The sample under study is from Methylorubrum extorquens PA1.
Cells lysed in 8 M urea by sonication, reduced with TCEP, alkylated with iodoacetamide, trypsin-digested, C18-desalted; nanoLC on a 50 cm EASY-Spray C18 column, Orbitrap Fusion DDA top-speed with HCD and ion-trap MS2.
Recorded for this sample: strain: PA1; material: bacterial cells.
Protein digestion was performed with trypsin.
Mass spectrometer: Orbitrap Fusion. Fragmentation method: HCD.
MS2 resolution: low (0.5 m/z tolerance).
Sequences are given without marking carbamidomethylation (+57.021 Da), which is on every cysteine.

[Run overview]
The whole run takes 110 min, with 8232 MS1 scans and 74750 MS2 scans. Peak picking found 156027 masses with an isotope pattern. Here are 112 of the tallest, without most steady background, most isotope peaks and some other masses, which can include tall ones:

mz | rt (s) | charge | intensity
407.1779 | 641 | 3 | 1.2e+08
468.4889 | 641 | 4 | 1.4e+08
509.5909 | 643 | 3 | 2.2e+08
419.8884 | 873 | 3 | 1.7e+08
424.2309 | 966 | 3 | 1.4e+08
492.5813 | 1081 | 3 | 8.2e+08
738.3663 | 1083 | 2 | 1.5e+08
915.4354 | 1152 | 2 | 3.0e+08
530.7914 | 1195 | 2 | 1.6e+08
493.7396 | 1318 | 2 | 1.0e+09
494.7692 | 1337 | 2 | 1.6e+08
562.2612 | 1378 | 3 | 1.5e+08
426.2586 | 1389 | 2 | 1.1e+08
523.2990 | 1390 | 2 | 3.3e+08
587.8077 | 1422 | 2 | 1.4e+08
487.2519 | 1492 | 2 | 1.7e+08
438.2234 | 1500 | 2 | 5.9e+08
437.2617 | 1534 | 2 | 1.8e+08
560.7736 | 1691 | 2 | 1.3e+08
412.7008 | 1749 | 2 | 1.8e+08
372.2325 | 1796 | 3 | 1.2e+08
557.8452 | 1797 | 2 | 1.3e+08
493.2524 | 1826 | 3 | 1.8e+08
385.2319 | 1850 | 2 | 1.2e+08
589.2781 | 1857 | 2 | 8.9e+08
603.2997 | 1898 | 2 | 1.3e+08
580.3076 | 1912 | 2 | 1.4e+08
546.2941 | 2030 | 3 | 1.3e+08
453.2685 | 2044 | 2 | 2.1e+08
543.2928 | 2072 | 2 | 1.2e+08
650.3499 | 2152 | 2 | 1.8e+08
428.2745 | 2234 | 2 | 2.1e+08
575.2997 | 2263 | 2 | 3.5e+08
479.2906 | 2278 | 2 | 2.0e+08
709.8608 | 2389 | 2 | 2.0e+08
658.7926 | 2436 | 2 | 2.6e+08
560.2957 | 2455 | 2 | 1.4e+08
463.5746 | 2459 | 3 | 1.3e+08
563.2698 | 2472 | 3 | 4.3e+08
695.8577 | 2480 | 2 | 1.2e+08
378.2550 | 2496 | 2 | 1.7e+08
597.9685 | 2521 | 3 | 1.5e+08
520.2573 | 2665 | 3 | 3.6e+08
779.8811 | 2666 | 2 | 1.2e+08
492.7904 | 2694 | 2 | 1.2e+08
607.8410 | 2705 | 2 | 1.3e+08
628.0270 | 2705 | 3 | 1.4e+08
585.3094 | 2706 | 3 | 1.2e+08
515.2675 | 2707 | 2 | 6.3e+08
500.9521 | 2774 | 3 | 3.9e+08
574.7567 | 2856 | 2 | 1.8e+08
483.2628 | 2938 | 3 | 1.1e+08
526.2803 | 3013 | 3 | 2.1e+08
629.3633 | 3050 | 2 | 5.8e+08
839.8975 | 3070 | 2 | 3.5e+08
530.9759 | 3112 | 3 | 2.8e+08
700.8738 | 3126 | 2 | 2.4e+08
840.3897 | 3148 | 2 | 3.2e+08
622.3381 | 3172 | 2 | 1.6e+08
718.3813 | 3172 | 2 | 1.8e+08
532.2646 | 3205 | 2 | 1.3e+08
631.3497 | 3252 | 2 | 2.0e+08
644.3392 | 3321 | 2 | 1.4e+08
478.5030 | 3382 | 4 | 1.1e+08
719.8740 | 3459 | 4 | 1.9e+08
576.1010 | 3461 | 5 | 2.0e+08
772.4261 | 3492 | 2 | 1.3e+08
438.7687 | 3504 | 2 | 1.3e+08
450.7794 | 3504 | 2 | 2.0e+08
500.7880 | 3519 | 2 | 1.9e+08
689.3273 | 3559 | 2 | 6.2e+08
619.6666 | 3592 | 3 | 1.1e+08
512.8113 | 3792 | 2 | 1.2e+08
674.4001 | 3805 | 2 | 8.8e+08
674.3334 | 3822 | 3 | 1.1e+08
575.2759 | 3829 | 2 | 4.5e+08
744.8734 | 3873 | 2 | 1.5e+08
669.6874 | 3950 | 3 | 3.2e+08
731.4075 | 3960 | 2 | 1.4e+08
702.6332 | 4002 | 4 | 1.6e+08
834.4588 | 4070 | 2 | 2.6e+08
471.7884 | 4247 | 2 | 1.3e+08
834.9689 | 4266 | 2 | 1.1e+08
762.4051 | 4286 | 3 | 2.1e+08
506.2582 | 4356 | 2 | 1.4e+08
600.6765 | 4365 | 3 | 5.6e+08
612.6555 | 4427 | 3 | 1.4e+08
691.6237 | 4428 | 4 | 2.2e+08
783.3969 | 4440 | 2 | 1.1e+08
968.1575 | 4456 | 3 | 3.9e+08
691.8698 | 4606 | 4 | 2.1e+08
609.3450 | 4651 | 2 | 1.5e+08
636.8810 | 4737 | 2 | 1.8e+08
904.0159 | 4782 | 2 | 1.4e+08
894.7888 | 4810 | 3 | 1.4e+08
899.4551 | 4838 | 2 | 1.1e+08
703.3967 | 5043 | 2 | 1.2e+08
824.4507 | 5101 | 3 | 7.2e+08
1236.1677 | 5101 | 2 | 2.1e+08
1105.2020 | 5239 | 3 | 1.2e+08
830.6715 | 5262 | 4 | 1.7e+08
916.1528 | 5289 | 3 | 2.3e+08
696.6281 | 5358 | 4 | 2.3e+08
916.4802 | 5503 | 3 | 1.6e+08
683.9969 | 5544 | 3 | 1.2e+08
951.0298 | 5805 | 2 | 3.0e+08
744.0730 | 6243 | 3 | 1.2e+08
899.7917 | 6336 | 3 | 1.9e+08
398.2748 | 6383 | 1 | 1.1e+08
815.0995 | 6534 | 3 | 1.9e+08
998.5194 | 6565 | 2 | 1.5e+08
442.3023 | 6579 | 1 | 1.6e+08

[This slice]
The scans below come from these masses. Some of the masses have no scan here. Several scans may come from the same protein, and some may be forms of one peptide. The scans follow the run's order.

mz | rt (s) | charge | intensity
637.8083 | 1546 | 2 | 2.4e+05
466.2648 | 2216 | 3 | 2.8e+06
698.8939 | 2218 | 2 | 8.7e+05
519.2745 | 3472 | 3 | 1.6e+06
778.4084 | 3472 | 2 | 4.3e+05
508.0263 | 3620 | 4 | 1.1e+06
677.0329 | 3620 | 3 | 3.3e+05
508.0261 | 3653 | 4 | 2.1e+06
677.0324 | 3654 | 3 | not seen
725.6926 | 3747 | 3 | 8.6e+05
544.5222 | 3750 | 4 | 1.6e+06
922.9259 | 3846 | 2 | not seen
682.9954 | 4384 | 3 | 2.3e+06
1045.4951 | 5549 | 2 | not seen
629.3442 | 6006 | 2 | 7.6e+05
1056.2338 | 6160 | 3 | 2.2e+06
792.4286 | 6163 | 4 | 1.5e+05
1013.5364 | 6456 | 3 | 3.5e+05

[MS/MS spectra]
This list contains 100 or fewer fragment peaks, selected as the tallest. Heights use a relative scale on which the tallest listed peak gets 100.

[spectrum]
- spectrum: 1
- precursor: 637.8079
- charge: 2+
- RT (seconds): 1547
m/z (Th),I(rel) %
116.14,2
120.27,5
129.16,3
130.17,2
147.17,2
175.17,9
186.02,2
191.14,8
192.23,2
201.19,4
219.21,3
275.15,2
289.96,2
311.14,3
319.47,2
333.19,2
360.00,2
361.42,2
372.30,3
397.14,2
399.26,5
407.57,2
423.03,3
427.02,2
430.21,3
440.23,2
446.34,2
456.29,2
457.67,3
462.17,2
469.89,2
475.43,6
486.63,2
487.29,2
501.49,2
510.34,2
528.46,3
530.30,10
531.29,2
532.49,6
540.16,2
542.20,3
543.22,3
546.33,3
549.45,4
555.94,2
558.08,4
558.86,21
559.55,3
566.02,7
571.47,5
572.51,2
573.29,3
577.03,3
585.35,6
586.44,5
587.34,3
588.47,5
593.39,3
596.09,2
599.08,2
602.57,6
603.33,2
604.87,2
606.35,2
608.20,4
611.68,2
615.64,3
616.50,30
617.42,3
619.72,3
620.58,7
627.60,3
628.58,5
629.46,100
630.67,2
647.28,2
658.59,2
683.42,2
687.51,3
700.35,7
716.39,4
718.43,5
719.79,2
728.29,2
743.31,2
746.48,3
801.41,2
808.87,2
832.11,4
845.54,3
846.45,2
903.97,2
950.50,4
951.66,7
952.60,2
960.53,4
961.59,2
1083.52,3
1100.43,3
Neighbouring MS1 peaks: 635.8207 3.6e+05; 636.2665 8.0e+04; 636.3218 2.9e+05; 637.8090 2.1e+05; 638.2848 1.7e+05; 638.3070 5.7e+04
Ions assigned: 558.86 is y10++, 175.17 is y1, 475.43 is y4, 716.39 is y7, 960.53 is y9, 845.54 is y8, 430.21 is b3, 542.20 is b4-NH3, 1083.52 is b10-NH3, 1100.43 is b10, 743.31 is b6, 961.59 is y9 iso1, 846.45 is y8 iso1
Shortlist:
#1 (+43.01)-DRDEAIGNSVR: fair, 80%
#2 anything else: speculative, 20%
Protein: Protein RecA (recA, A0A1S1P431, Methylorubrum extorquens), if the peptide is right

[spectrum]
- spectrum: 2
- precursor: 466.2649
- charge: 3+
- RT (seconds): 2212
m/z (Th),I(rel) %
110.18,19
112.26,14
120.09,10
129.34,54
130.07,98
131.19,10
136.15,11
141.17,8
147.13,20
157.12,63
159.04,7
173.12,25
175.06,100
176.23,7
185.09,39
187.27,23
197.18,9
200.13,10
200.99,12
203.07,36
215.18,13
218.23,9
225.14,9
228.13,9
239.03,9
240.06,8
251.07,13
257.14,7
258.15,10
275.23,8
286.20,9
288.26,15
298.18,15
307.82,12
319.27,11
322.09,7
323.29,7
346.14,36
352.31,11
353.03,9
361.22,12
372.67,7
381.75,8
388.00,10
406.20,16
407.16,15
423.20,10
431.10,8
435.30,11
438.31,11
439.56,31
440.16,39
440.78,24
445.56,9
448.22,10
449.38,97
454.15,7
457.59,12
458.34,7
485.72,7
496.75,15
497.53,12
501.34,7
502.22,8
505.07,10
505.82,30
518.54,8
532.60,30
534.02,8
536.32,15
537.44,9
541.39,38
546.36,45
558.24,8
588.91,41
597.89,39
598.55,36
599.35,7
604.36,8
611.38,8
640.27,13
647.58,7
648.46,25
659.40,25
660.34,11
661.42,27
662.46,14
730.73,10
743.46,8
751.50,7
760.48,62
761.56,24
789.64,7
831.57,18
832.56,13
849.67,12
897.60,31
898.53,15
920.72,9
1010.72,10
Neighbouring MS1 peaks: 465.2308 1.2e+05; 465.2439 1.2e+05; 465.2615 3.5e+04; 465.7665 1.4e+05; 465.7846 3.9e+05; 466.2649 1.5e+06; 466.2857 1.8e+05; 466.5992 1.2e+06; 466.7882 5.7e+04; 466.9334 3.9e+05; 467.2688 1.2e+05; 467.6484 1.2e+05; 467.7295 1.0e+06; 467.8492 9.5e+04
Ions assigned: 175.06 is a2, 449.38 is y8++, 760.48 is y7, 546.36 is y5, 597.89 is y11++, 185.09 is b2-H2O, 541.39 is y10++, 203.07 is b2, 346.14 is y3, 897.60 is y8, 505.82 is y9++, 659.40 is y6, 648.46 is y12++, 761.56 is y7 iso1, 147.13 is y1, 110.18 is Imm-H, 298.18 is b3-H2O, 898.53 is y8 iso1, 288.26 is a3, 660.34 is y6 iso1, 319.27 is b6++, 258.15 is y2-NH3, 1010.72 is y9, 275.23 is y2, 743.46 is y7-NH3, 458.34 is y4-NH3, 257.14 is y2-H2O
Shortlist:
#1 TTLALHTIAEAQK: firm, 99%
Protein: Protein RecA (recA, A0A1S1P431, Methylorubrum extorquens)

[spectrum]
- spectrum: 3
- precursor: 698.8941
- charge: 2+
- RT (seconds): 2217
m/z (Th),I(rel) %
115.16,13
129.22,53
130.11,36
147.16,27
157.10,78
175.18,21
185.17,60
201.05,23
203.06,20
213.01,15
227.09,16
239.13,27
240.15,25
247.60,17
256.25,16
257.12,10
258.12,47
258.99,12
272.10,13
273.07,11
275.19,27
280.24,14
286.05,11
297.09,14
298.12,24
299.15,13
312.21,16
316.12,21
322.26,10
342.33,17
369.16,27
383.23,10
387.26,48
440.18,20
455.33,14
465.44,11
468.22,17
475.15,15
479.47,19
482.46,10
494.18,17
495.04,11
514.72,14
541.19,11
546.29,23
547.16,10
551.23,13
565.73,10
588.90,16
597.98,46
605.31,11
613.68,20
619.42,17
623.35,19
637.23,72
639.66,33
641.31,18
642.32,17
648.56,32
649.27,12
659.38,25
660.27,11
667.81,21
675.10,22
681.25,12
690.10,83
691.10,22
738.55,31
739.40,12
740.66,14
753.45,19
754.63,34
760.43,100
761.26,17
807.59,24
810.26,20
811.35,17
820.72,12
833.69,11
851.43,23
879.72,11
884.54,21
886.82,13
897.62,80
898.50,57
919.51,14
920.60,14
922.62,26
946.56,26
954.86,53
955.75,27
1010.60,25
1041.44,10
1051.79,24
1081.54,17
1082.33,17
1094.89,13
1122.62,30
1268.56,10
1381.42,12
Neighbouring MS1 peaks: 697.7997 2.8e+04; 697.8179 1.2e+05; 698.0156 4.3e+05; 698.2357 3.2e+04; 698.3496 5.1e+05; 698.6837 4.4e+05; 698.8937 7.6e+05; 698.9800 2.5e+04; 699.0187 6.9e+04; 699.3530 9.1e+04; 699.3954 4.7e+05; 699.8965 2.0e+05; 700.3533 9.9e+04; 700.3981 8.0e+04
Same neutral mass as scan 2, in a different charge state and at about the same time. Shared peaks include that scan's y2, y5, y6, y7, y8, y9, y11++ and y12++.
Ions assigned: 760.43 is y7, 690.10 is precursor-H2O++, 897.62 is y8, 185.17 is b2-H2O, 898.50 is y8 iso1, 129.22 is y1-H2O, 387.26 is b4, 597.98 is y11++, 648.56 is y12++, 738.55 is b7, 1122.62 is b11, 147.16 is y1, 369.16 is b4-H2O, 275.19 is y2, 922.62 is b9, 659.38 is y6, 1010.60 is y9, 298.12 is b3-H2O, 546.29 is y5, 175.18 is a2, 316.12 is b3, 203.06 is b2, 619.42 is b6-H2O, 761.26 is y7 iso1, 1081.54 is y10, 475.15 is y4, 739.40 is b7 iso1, 660.27 is y6 iso1, 547.16 is y5 iso1
Shortlist:
#1 TTLALHTIAEAQK: firm, 99%
Protein: Protein RecA (recA, A0A1S1P431, Methylorubrum extorquens)

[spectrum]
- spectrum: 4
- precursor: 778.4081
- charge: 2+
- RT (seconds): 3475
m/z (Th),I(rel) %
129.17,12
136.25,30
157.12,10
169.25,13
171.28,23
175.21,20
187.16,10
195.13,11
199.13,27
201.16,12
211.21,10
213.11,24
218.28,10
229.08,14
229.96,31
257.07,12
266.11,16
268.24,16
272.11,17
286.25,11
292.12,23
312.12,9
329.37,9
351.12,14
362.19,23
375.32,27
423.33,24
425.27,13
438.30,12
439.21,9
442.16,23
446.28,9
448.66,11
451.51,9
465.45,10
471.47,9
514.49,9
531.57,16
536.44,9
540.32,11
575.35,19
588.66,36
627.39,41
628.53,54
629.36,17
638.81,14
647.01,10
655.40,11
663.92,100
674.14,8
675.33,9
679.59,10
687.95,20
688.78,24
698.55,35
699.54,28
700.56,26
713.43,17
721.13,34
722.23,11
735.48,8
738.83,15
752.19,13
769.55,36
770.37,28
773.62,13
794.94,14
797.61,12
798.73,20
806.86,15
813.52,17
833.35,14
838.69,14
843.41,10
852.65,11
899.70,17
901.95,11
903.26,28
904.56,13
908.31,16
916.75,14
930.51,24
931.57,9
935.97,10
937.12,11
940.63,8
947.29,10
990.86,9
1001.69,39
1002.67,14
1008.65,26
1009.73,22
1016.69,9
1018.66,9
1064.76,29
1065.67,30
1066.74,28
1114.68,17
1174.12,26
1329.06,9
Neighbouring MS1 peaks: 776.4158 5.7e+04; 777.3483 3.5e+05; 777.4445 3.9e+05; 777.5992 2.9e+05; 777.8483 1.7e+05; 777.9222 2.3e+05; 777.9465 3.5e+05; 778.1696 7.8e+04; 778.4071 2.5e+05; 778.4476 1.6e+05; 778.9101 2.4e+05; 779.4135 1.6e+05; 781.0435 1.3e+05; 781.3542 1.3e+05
Ions assigned: 663.92 is y12++, 1001.69 is y9, 769.55 is precursor-H2O++, 721.13 is y13++, 229.96 is b2, 375.32 is y3, 930.51 is y8, 213.11 is b2-NH3, 442.16 is b4, 175.21 is y1, 575.35 is y5, 1114.68 is y10, 1002.67 is y9 iso1, 425.27 is b4-NH3, 157.12 is y1-H2O, 931.57 is y8 iso1, 446.28 is y4
Shortlist:
#1 DNPDIANKIEASIR: firm, 99%
Protein: Protein RecA (recA, A0A1S1P431, Methylorubrum extorquens)

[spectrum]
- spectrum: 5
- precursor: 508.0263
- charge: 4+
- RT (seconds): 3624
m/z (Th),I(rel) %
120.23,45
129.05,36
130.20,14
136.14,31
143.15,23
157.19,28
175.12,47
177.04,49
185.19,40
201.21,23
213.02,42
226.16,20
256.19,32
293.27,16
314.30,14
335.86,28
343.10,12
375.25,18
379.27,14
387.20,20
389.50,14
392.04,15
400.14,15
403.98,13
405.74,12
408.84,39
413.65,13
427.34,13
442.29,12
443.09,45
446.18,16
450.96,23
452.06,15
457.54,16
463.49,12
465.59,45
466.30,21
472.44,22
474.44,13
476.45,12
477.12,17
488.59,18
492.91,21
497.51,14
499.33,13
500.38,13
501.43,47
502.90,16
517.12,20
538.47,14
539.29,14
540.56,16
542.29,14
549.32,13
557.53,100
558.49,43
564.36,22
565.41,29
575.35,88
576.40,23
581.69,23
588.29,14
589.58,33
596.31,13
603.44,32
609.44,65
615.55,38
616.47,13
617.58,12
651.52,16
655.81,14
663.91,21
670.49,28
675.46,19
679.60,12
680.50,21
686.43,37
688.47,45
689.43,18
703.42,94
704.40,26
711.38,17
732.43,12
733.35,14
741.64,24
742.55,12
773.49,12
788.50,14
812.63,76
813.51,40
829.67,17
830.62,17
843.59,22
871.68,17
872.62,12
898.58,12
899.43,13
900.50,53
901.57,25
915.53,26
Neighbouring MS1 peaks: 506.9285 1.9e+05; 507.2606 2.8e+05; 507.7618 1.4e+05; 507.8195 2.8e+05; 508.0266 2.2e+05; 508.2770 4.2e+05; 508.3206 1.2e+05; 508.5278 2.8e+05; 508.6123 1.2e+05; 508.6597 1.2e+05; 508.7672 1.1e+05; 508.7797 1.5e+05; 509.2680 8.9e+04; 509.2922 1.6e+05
Compared with scan 4, the neutral mass is about 473.27 Da heavier. The peaks in common include scan 4's y1, y3, y5 and y12++. Moved by the same mass: that scan's b2 to 703.42 (b6 here), b4 to 915.53 (b8 here).
Ions assigned: 703.42 is b6, 575.35 is y5, 609.44 is y16+++, 501.43 is y9++, 175.12 is y1, 443.09 is y12+++, 688.47 is y6, 120.23 is Imm-F, 408.84 is y7++, 615.55 is y11++, 686.43 is b6-NH3, 157.19 is y1-H2O, 915.53 is b8, 704.40 is b6 iso1, 576.40 is y5 iso1, 663.91 is y12++, 689.43 is y6 iso1, 375.25 is y3, 871.68 is b16++
Shortlist:
#1 GFLRDNPDIANKIEASIR: firm, 99%
Protein: Protein RecA (recA, A0A1S1P431, Methylorubrum extorquens)

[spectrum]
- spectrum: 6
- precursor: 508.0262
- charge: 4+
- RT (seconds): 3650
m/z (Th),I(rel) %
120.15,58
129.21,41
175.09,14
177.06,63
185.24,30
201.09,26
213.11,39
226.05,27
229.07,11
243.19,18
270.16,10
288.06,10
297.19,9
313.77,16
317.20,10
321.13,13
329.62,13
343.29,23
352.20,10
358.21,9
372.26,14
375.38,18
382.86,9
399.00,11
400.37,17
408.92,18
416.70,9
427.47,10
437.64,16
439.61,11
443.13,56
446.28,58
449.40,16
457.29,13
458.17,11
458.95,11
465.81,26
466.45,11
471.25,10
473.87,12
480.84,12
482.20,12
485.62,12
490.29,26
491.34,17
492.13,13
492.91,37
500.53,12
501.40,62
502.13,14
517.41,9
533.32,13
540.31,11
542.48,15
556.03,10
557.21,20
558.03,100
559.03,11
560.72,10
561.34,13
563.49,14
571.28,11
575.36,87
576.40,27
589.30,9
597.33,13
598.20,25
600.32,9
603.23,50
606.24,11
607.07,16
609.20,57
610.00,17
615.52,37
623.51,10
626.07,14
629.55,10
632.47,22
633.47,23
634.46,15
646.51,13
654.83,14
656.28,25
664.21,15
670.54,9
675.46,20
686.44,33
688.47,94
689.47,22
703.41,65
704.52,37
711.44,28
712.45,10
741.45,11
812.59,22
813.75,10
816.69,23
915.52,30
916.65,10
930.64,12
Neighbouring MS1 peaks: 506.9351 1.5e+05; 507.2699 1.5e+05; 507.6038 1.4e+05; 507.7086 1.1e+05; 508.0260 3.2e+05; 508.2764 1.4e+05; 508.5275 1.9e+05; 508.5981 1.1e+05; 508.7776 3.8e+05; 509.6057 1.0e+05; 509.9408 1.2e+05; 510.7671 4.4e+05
The same precursor as scan 5 and at about the same time. The peaks in common include that scan's y1, y5, y6, y9++, y11++, y12++, y12+++ and y16+++.
Ions assigned: 558.03 is y10++, 688.47 is y6, 575.36 is y5, 703.41 is b6, 177.06 is a2, 501.40 is y9++, 120.15 is Imm-F, 446.28 is y4, 609.20 is y16+++, 443.13 is y12+++, 704.52 is b6 iso1, 615.52 is y11++, 915.52 is b8, 576.40 is y5 iso1, 689.47 is y6 iso1, 664.21 is y12++, 175.09 is y1, 457.29 is b4-NH3, 930.64 is y8, 916.65 is b8 iso1, 352.20 is b6++, 358.21 is y3-NH3, 589.30 is b5
Shortlist:
#1 GFLRDNPDIANKIEASIR: firm, 99%
Protein: Protein RecA (recA, A0A1S1P431, Methylorubrum extorquens)

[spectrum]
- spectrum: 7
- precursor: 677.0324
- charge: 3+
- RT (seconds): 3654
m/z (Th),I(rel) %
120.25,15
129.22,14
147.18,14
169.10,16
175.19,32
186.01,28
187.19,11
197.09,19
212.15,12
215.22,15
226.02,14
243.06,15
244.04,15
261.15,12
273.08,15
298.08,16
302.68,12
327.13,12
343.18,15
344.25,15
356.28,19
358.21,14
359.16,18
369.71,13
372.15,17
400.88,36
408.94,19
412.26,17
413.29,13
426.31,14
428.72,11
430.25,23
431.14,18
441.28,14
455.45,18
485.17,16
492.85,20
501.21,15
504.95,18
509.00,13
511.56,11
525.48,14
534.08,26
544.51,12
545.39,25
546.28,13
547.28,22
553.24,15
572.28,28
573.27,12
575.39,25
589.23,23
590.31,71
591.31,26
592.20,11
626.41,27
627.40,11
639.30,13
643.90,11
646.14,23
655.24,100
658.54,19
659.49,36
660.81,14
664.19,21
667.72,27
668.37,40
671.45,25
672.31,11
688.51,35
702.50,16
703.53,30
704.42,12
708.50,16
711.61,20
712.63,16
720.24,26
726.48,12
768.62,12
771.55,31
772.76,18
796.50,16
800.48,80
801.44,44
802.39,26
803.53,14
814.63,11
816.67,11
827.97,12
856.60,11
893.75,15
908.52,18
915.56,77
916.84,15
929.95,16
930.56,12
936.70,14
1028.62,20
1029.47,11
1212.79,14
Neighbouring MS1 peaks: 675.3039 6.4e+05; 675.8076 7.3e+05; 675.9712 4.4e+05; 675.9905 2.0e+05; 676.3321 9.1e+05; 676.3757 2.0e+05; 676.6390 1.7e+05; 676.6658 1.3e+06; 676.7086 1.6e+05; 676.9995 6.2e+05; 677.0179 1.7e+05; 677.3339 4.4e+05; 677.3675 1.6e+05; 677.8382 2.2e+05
Same neutral mass as scan 6, in a different charge state and at about the same time. Shared peaks include that scan's b8, y1, y5, y6, y8 and y12++.
Ions assigned: 800.48 is b7, 915.56 is b8, 801.44 is b7 iso1, 400.88 is b7++, 688.51 is y6, 175.19 is y1, 575.39 is y5, 664.19 is y12++, 1028.62 is b9, 120.25 is Imm-F, 930.56 is y8, 827.97 is b15++, 1029.47 is b9 iso1, 856.60 is y15++, 816.67 is y7
Shortlist:
#1 GFLRDNPDIANKIEASIR: firm, 99%
Protein: Protein RecA (recA, A0A1S1P431, Methylorubrum extorquens)

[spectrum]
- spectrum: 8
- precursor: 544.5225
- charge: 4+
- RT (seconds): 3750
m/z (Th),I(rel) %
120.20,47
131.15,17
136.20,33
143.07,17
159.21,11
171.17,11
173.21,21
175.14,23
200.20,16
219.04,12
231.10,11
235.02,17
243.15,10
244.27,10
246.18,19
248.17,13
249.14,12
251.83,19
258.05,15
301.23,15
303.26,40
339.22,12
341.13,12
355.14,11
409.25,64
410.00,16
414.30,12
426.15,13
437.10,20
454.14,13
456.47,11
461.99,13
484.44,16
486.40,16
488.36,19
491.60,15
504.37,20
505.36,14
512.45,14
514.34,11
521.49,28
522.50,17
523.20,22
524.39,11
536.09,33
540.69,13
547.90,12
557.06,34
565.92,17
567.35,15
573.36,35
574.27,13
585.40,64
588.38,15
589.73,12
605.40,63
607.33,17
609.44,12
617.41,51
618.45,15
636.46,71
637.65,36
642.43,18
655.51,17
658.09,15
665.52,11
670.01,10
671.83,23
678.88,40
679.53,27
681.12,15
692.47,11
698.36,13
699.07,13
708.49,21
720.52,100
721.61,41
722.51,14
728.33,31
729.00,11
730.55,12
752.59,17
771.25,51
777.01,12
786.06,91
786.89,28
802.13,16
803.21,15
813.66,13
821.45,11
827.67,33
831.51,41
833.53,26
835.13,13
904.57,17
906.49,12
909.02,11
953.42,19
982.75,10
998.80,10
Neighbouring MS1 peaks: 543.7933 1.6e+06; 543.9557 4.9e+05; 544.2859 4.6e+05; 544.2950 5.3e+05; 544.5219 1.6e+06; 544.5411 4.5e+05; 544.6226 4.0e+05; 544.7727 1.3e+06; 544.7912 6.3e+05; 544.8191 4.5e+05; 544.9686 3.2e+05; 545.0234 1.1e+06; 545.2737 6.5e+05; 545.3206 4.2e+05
Ions assigned: 720.52 is y6, 786.06 is b15++, 636.46 is b12++, 409.25 is y3, 605.40 is y5, 120.20 is Imm-F, 721.61 is y6 iso1, 678.88 is y12++, 303.26 is y5++, 573.36 is b6, 557.06 is b16+++, 136.20 is Imm-Y, 728.33 is b14++ or y13++, 833.53 is y7, 175.14 is y1, 671.83 is b13++, 251.83 is b5++, 246.18 is y2, 904.57 is y8, 802.13 is y14++, 588.38 is y5-NH3, 574.27 is b6 iso1, 692.47 is a7, 243.15 is b3
Shortlist:
#1 KGGVCAFVDAEHALDPVYAR: firm, 99%
Protein: Protein RecA (recA, A0A1S1P431, Methylorubrum extorquens)

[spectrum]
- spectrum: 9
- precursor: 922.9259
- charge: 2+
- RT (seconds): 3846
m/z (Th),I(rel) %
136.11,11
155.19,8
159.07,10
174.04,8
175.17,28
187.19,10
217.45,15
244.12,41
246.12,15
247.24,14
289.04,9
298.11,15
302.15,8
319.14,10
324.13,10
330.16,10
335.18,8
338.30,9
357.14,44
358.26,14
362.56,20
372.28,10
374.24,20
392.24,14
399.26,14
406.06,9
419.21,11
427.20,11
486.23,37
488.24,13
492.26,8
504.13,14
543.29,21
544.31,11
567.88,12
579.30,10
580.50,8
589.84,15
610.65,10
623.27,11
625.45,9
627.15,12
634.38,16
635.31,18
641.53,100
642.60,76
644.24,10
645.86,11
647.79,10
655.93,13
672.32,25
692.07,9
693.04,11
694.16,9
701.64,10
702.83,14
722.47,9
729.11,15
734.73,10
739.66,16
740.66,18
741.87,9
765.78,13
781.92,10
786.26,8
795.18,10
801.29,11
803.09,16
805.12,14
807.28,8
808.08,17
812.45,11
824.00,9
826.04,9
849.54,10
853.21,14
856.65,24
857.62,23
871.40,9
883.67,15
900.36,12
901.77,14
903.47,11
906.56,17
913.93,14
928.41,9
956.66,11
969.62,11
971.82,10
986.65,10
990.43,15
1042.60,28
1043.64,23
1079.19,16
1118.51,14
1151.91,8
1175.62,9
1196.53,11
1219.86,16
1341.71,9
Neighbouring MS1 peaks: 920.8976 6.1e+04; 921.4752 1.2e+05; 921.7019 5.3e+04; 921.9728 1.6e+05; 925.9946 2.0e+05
Ions assigned: 641.53 is y6, 357.14 is b3, 244.12 is b2, 486.23 is b4, 175.17 is y1, 1042.60 is y10, 672.32 is b6, 1043.64 is y10 iso1, 543.29 is b5, 374.24 is y3, 246.12 is y2, 913.93 is precursor-H2O++, 358.26 is b3 iso1, 544.31 is y5
Shortlist:
#1 (+43.01)-AEIEGEMGESQPGLQAR: good, 90%
Protein: Protein RecA (recA, A0A1S1P431, Methylorubrum extorquens)

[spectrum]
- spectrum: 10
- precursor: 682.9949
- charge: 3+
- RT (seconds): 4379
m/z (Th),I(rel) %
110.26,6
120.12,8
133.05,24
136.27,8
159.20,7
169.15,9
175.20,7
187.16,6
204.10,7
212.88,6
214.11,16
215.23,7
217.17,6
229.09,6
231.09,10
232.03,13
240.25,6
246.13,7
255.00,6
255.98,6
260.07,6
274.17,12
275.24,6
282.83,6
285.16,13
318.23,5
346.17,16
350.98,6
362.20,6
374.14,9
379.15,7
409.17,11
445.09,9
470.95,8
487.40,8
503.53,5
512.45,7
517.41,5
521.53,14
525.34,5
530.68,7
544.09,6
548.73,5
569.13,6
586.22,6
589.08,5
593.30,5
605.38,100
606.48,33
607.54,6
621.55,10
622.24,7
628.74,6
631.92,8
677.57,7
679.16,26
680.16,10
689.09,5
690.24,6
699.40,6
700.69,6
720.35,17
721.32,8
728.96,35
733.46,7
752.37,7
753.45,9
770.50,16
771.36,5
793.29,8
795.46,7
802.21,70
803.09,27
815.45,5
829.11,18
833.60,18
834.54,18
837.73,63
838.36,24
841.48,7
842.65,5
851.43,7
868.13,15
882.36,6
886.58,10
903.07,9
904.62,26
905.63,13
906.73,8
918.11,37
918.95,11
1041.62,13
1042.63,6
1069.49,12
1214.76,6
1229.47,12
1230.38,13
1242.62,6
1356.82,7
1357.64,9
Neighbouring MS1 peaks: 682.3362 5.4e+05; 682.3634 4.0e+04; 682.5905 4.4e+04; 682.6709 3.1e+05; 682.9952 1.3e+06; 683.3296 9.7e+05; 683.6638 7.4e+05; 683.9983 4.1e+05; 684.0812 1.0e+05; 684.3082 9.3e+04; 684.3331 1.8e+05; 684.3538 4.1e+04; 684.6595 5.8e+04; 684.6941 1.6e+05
Compared with scan 8, this peptide measures about 128.10 Da lighter. Recurring here: that scan's y2, y3, y5, y6, y7, y8, y12++ and y14++. Shifted by that mass: that scan's b6 to 445.09 (b5 here).
Ions assigned: 605.38 is y5, 802.21 is y14++, 837.73 is y15++, 606.48 is y5 iso1, 679.16 is y12++, 904.62 is y8, 833.60 is y7, 720.35 is y6, 770.50 is b15++, 214.11 is b3, 346.17 is a4 or b7++, 521.53 is y9++, 1041.62 is y9, 905.63 is y8 iso1, 409.17 is y3, 886.58 is y8-H2O, 621.55 is y11++, 374.14 is b4, 445.09 is b5, 120.12 is Imm-F, 721.32 is y6 iso1, 136.27 is Imm-Y, 246.13 is y2, 1356.82 is y12, 175.20 is y1, 110.26 is Imm-H, 1042.63 is y9 iso1, 1214.76 is b12, 815.45 is y7-H2O
Shortlist:
#1 GGVCAFVDAEHALDPVYAR: firm, 99%
Protein: Protein RecA (recA, A0A1S1P431, Methylorubrum extorquens)

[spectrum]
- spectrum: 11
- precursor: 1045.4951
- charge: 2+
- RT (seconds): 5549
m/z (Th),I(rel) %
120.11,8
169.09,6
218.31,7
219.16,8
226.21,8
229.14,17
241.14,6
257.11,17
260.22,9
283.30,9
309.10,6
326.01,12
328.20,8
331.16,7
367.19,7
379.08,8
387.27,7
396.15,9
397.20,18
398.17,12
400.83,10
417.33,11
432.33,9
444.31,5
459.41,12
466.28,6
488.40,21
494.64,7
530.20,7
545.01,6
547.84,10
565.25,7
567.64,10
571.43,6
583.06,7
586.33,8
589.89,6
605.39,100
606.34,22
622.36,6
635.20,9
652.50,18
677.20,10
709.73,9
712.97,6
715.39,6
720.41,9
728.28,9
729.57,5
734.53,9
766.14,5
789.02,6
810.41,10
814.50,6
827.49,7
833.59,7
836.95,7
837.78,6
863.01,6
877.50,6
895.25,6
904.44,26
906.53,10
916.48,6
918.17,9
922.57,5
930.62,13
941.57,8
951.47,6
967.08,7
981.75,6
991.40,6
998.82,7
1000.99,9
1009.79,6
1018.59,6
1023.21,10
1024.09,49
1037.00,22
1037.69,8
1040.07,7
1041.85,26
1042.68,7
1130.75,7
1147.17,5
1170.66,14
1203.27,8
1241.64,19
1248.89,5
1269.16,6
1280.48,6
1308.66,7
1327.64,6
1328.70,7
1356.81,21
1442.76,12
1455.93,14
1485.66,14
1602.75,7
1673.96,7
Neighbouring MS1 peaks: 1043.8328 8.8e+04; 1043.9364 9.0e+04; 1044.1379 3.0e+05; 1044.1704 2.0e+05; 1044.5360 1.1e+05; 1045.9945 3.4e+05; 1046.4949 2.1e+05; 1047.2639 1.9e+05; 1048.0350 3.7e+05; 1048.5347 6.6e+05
Relative to scan 10, the neutral mass is about 43.01 Da heavier. Shared peaks include scan 10's y5, y6, y7, y8, y9 and y12. Shifted by that mass: that scan's b3 to 257.11, b4 to 417.33, b5 to 488.40.
Ions assigned: 605.39 is y5, 1041.85 is y9, 904.44 is y8, 606.34 is y5 iso1, 1356.81 is y12, 488.40 is b5, 1241.64 is y11, 257.11 is b3, 229.14 is a3 or y2-NH3, 1170.66 is y10, 1455.93 is y13, 1485.66 is b14, 417.33 is b4, 720.41 is y6, 734.53 is b7, 635.20 is b6, 120.11 is Imm-F, 833.59 is y7, 1673.96 is y15, 1042.68 is y9 iso1, 967.08 is y17++, 1602.75 is y14
Shortlist:
#1 (+43.01)-GGVCAFVDAEHALDPVYAR: good, 85%
#2 anything else: speculative, 15%
Protein: Protein RecA (recA, A0A1S1P431, Methylorubrum extorquens)

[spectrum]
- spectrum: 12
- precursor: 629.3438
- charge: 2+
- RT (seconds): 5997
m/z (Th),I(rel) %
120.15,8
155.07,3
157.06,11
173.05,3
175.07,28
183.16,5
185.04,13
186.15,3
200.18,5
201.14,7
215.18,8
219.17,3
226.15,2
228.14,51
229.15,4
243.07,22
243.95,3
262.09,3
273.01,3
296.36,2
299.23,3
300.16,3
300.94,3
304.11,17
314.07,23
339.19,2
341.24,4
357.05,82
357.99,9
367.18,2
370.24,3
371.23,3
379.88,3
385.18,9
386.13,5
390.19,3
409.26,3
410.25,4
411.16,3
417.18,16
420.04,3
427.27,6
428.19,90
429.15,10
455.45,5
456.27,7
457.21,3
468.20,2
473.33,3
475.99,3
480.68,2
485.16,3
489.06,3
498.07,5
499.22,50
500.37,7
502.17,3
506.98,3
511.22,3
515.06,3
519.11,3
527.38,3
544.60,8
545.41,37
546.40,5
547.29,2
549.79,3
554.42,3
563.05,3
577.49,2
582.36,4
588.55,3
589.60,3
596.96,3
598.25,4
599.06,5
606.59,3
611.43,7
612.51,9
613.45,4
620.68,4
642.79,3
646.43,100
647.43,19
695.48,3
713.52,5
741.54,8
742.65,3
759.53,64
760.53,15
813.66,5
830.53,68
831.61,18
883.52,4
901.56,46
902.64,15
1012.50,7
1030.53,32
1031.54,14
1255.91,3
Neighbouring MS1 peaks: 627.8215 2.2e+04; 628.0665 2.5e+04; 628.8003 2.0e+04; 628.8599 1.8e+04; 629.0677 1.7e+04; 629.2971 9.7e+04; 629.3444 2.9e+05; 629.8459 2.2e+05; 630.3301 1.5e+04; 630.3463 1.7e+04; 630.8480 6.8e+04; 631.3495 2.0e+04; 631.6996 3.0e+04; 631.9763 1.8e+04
Ions assigned: 646.43 is y5, 428.19 is b4, 357.05 is b3, 830.53 is y7, 759.53 is y6, 228.14 is b2, 499.22 is b5, 901.56 is y8, 545.41 is y4, 1030.53 is y9, 175.07 is y1, 647.43 is y5 iso1, 831.61 is y7 iso1, 304.11 is y2, 417.18 is y3, 760.53 is y6 iso1, 902.64 is y8 iso1, 1031.54 is y9 iso1, 157.06 is y1-H2O, 429.15 is b4 iso1, 357.99 is b3 iso1, 612.51 is b6, 1012.50 is y9-H2O, 500.37 is b5 iso1, 200.18 is a2, 546.40 is y4 iso1, 410.25 is b4-H2O, 613.45 is b6 iso1, 883.52 is y8-H2O, 339.19 is b3-H2O
Shortlist:
#1 (+43.01)-AIEAALTQIER: good, 90%
Protein: Protein RecA (recA, A0A1S1P431, Methylorubrum extorquens)

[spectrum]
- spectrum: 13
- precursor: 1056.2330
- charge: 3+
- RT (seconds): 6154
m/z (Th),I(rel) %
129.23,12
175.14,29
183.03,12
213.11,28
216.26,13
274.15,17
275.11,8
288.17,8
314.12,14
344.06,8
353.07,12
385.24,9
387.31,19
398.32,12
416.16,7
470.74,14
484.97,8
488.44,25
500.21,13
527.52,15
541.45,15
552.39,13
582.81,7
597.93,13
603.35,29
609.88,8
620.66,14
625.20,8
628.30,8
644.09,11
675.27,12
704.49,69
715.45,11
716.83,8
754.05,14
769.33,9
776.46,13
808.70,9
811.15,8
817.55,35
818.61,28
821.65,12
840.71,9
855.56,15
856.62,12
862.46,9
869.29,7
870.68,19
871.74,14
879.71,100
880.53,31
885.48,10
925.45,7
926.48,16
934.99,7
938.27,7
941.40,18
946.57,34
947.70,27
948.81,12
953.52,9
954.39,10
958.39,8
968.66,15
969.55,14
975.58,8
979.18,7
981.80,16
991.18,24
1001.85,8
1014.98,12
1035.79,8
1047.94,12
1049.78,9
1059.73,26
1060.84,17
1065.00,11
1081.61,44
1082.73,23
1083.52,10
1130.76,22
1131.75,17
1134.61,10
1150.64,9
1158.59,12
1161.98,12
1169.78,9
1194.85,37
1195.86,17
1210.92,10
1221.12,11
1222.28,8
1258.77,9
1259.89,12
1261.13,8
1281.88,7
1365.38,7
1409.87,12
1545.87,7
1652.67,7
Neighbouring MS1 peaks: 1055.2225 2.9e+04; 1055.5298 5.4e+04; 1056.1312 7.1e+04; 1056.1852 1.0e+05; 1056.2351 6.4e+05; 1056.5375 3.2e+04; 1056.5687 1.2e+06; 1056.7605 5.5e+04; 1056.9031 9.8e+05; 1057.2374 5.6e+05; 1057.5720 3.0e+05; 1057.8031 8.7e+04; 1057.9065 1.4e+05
Ions assigned: 879.71 is y16++, 704.49 is y6, 1081.61 is b10, 1194.85 is b11, 817.55 is y7, 946.57 is y8, 603.35 is y5, 175.14 is y1, 1059.73 is y9, 488.44 is y4, 1082.73 is b10 iso1, 1130.76 is y10, 387.31 is y3, 1131.75 is y10 iso1, 1060.84 is y9 iso1, 1195.86 is b11 iso1, 274.15 is y2, 541.45 is b10++, 968.66 is b9, 855.56 is b8, 754.05 is b14++, 597.93 is b11++, 1409.87 is b13, 398.32 is b4, 1258.77 is y11, 862.46 is b16++, 484.97 is b9++, 1545.87 is y14, 1281.88 is b12
Shortlist:
#1 KLGVNLDDLLISQPDTGEQALEITDTLVR: firm, 99%
Protein: Protein RecA (recA, A0A1S1P431, Methylorubrum extorquens)

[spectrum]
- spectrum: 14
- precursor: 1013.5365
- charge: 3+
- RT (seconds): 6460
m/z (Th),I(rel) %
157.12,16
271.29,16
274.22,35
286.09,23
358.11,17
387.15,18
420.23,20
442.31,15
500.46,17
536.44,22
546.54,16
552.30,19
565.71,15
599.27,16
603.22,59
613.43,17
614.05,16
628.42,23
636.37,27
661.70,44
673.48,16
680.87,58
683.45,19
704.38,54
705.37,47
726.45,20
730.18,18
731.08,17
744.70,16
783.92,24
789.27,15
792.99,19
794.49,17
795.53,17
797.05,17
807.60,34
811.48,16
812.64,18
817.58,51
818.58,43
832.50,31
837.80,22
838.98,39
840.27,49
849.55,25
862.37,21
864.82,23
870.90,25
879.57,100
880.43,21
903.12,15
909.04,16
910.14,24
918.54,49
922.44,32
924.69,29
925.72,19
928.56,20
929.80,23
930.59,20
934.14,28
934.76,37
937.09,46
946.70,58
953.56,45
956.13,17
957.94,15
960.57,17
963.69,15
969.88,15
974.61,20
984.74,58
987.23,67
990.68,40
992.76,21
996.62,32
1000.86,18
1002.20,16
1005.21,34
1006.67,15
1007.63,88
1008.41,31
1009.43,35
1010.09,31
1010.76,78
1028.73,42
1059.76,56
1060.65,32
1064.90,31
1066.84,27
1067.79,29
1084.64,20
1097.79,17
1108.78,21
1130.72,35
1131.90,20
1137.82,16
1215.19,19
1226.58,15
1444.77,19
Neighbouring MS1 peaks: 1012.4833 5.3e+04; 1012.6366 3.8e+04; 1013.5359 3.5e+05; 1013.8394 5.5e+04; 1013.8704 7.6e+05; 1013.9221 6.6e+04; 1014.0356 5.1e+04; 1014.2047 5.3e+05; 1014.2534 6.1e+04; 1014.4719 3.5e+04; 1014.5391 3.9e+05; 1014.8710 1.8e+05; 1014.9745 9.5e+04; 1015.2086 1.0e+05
Against scan 13, the neutral mass is about 128.09 Da lighter. Shared peaks include scan 13's y3, y5, y6, y7, y8, y9, y10 and y16++. Shifted by that mass: scan 13's b10 to 953.56 (b9 here).
Ions assigned: 879.57 is y16++, 1007.63 is precursor-H2O+++, 987.23 is y18++, 603.22 is y5, 946.70 is y8, 1059.76 is y9, 704.38 is y6, 817.58 is y7, 953.56 is b9, 990.68 is b19++, 274.22 is y2, 1130.72 is y10, 1060.65 is y9 iso1, 1131.90 is y10 iso1, 928.56 is y8-H2O, 1444.77 is y13, 387.15 is y3, 157.12 is y1-H2O
Shortlist:
#1 LGVNLDDLLISQPDTGEQALEITDTLVR: good, 90%
Protein: Protein RecA (recA, A0A1S1P431, Methylorubrum extorquens)

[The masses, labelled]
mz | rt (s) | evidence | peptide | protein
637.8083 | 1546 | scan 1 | (+43.01)-DRDEAIGNSVR (uncertain) | recA, if the peptide is right
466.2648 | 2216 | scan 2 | TTLALHTIAEAQK | recA
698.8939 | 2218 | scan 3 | TTLALHTIAEAQK | recA
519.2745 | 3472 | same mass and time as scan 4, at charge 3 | DNPDIANKIEASIR | recA
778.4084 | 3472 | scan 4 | DNPDIANKIEASIR | recA
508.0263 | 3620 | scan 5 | GFLRDNPDIANKIEASIR | recA
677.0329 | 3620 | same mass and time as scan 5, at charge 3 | GFLRDNPDIANKIEASIR | recA
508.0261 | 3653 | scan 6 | GFLRDNPDIANKIEASIR | recA
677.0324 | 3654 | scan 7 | GFLRDNPDIANKIEASIR | recA
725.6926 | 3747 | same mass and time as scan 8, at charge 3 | KGGVCAFVDAEHALDPVYAR | recA
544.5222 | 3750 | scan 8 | KGGVCAFVDAEHALDPVYAR | recA
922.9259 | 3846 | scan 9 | (+43.01)-AEIEGEMGESQPGLQAR | recA
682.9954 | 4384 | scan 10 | GGVCAFVDAEHALDPVYAR | recA
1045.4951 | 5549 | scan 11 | (+43.01)-GGVCAFVDAEHALDPVYAR | recA
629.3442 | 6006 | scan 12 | (+43.01)-AIEAALTQIER | recA
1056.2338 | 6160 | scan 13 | KLGVNLDDLLISQPDTGEQALEITDTLVR | recA
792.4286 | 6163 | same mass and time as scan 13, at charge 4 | KLGVNLDDLLISQPDTGEQALEITDTLVR | recA
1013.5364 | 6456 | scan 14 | LGVNLDDLLISQPDTGEQALEITDTLVR | recA

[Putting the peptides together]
- Scans 2, 3, 4, 5, 6, 7, 8, 9, 10, 11, 12, 13 and 14: 9 peptides of Protein RecA (recA, A0A1S1P431, Methylorubrum extorquens). These scans cover residues 24-34, 89-150, 169-185 and 323-340 of its 366 residues. Scan 1 may belong here too.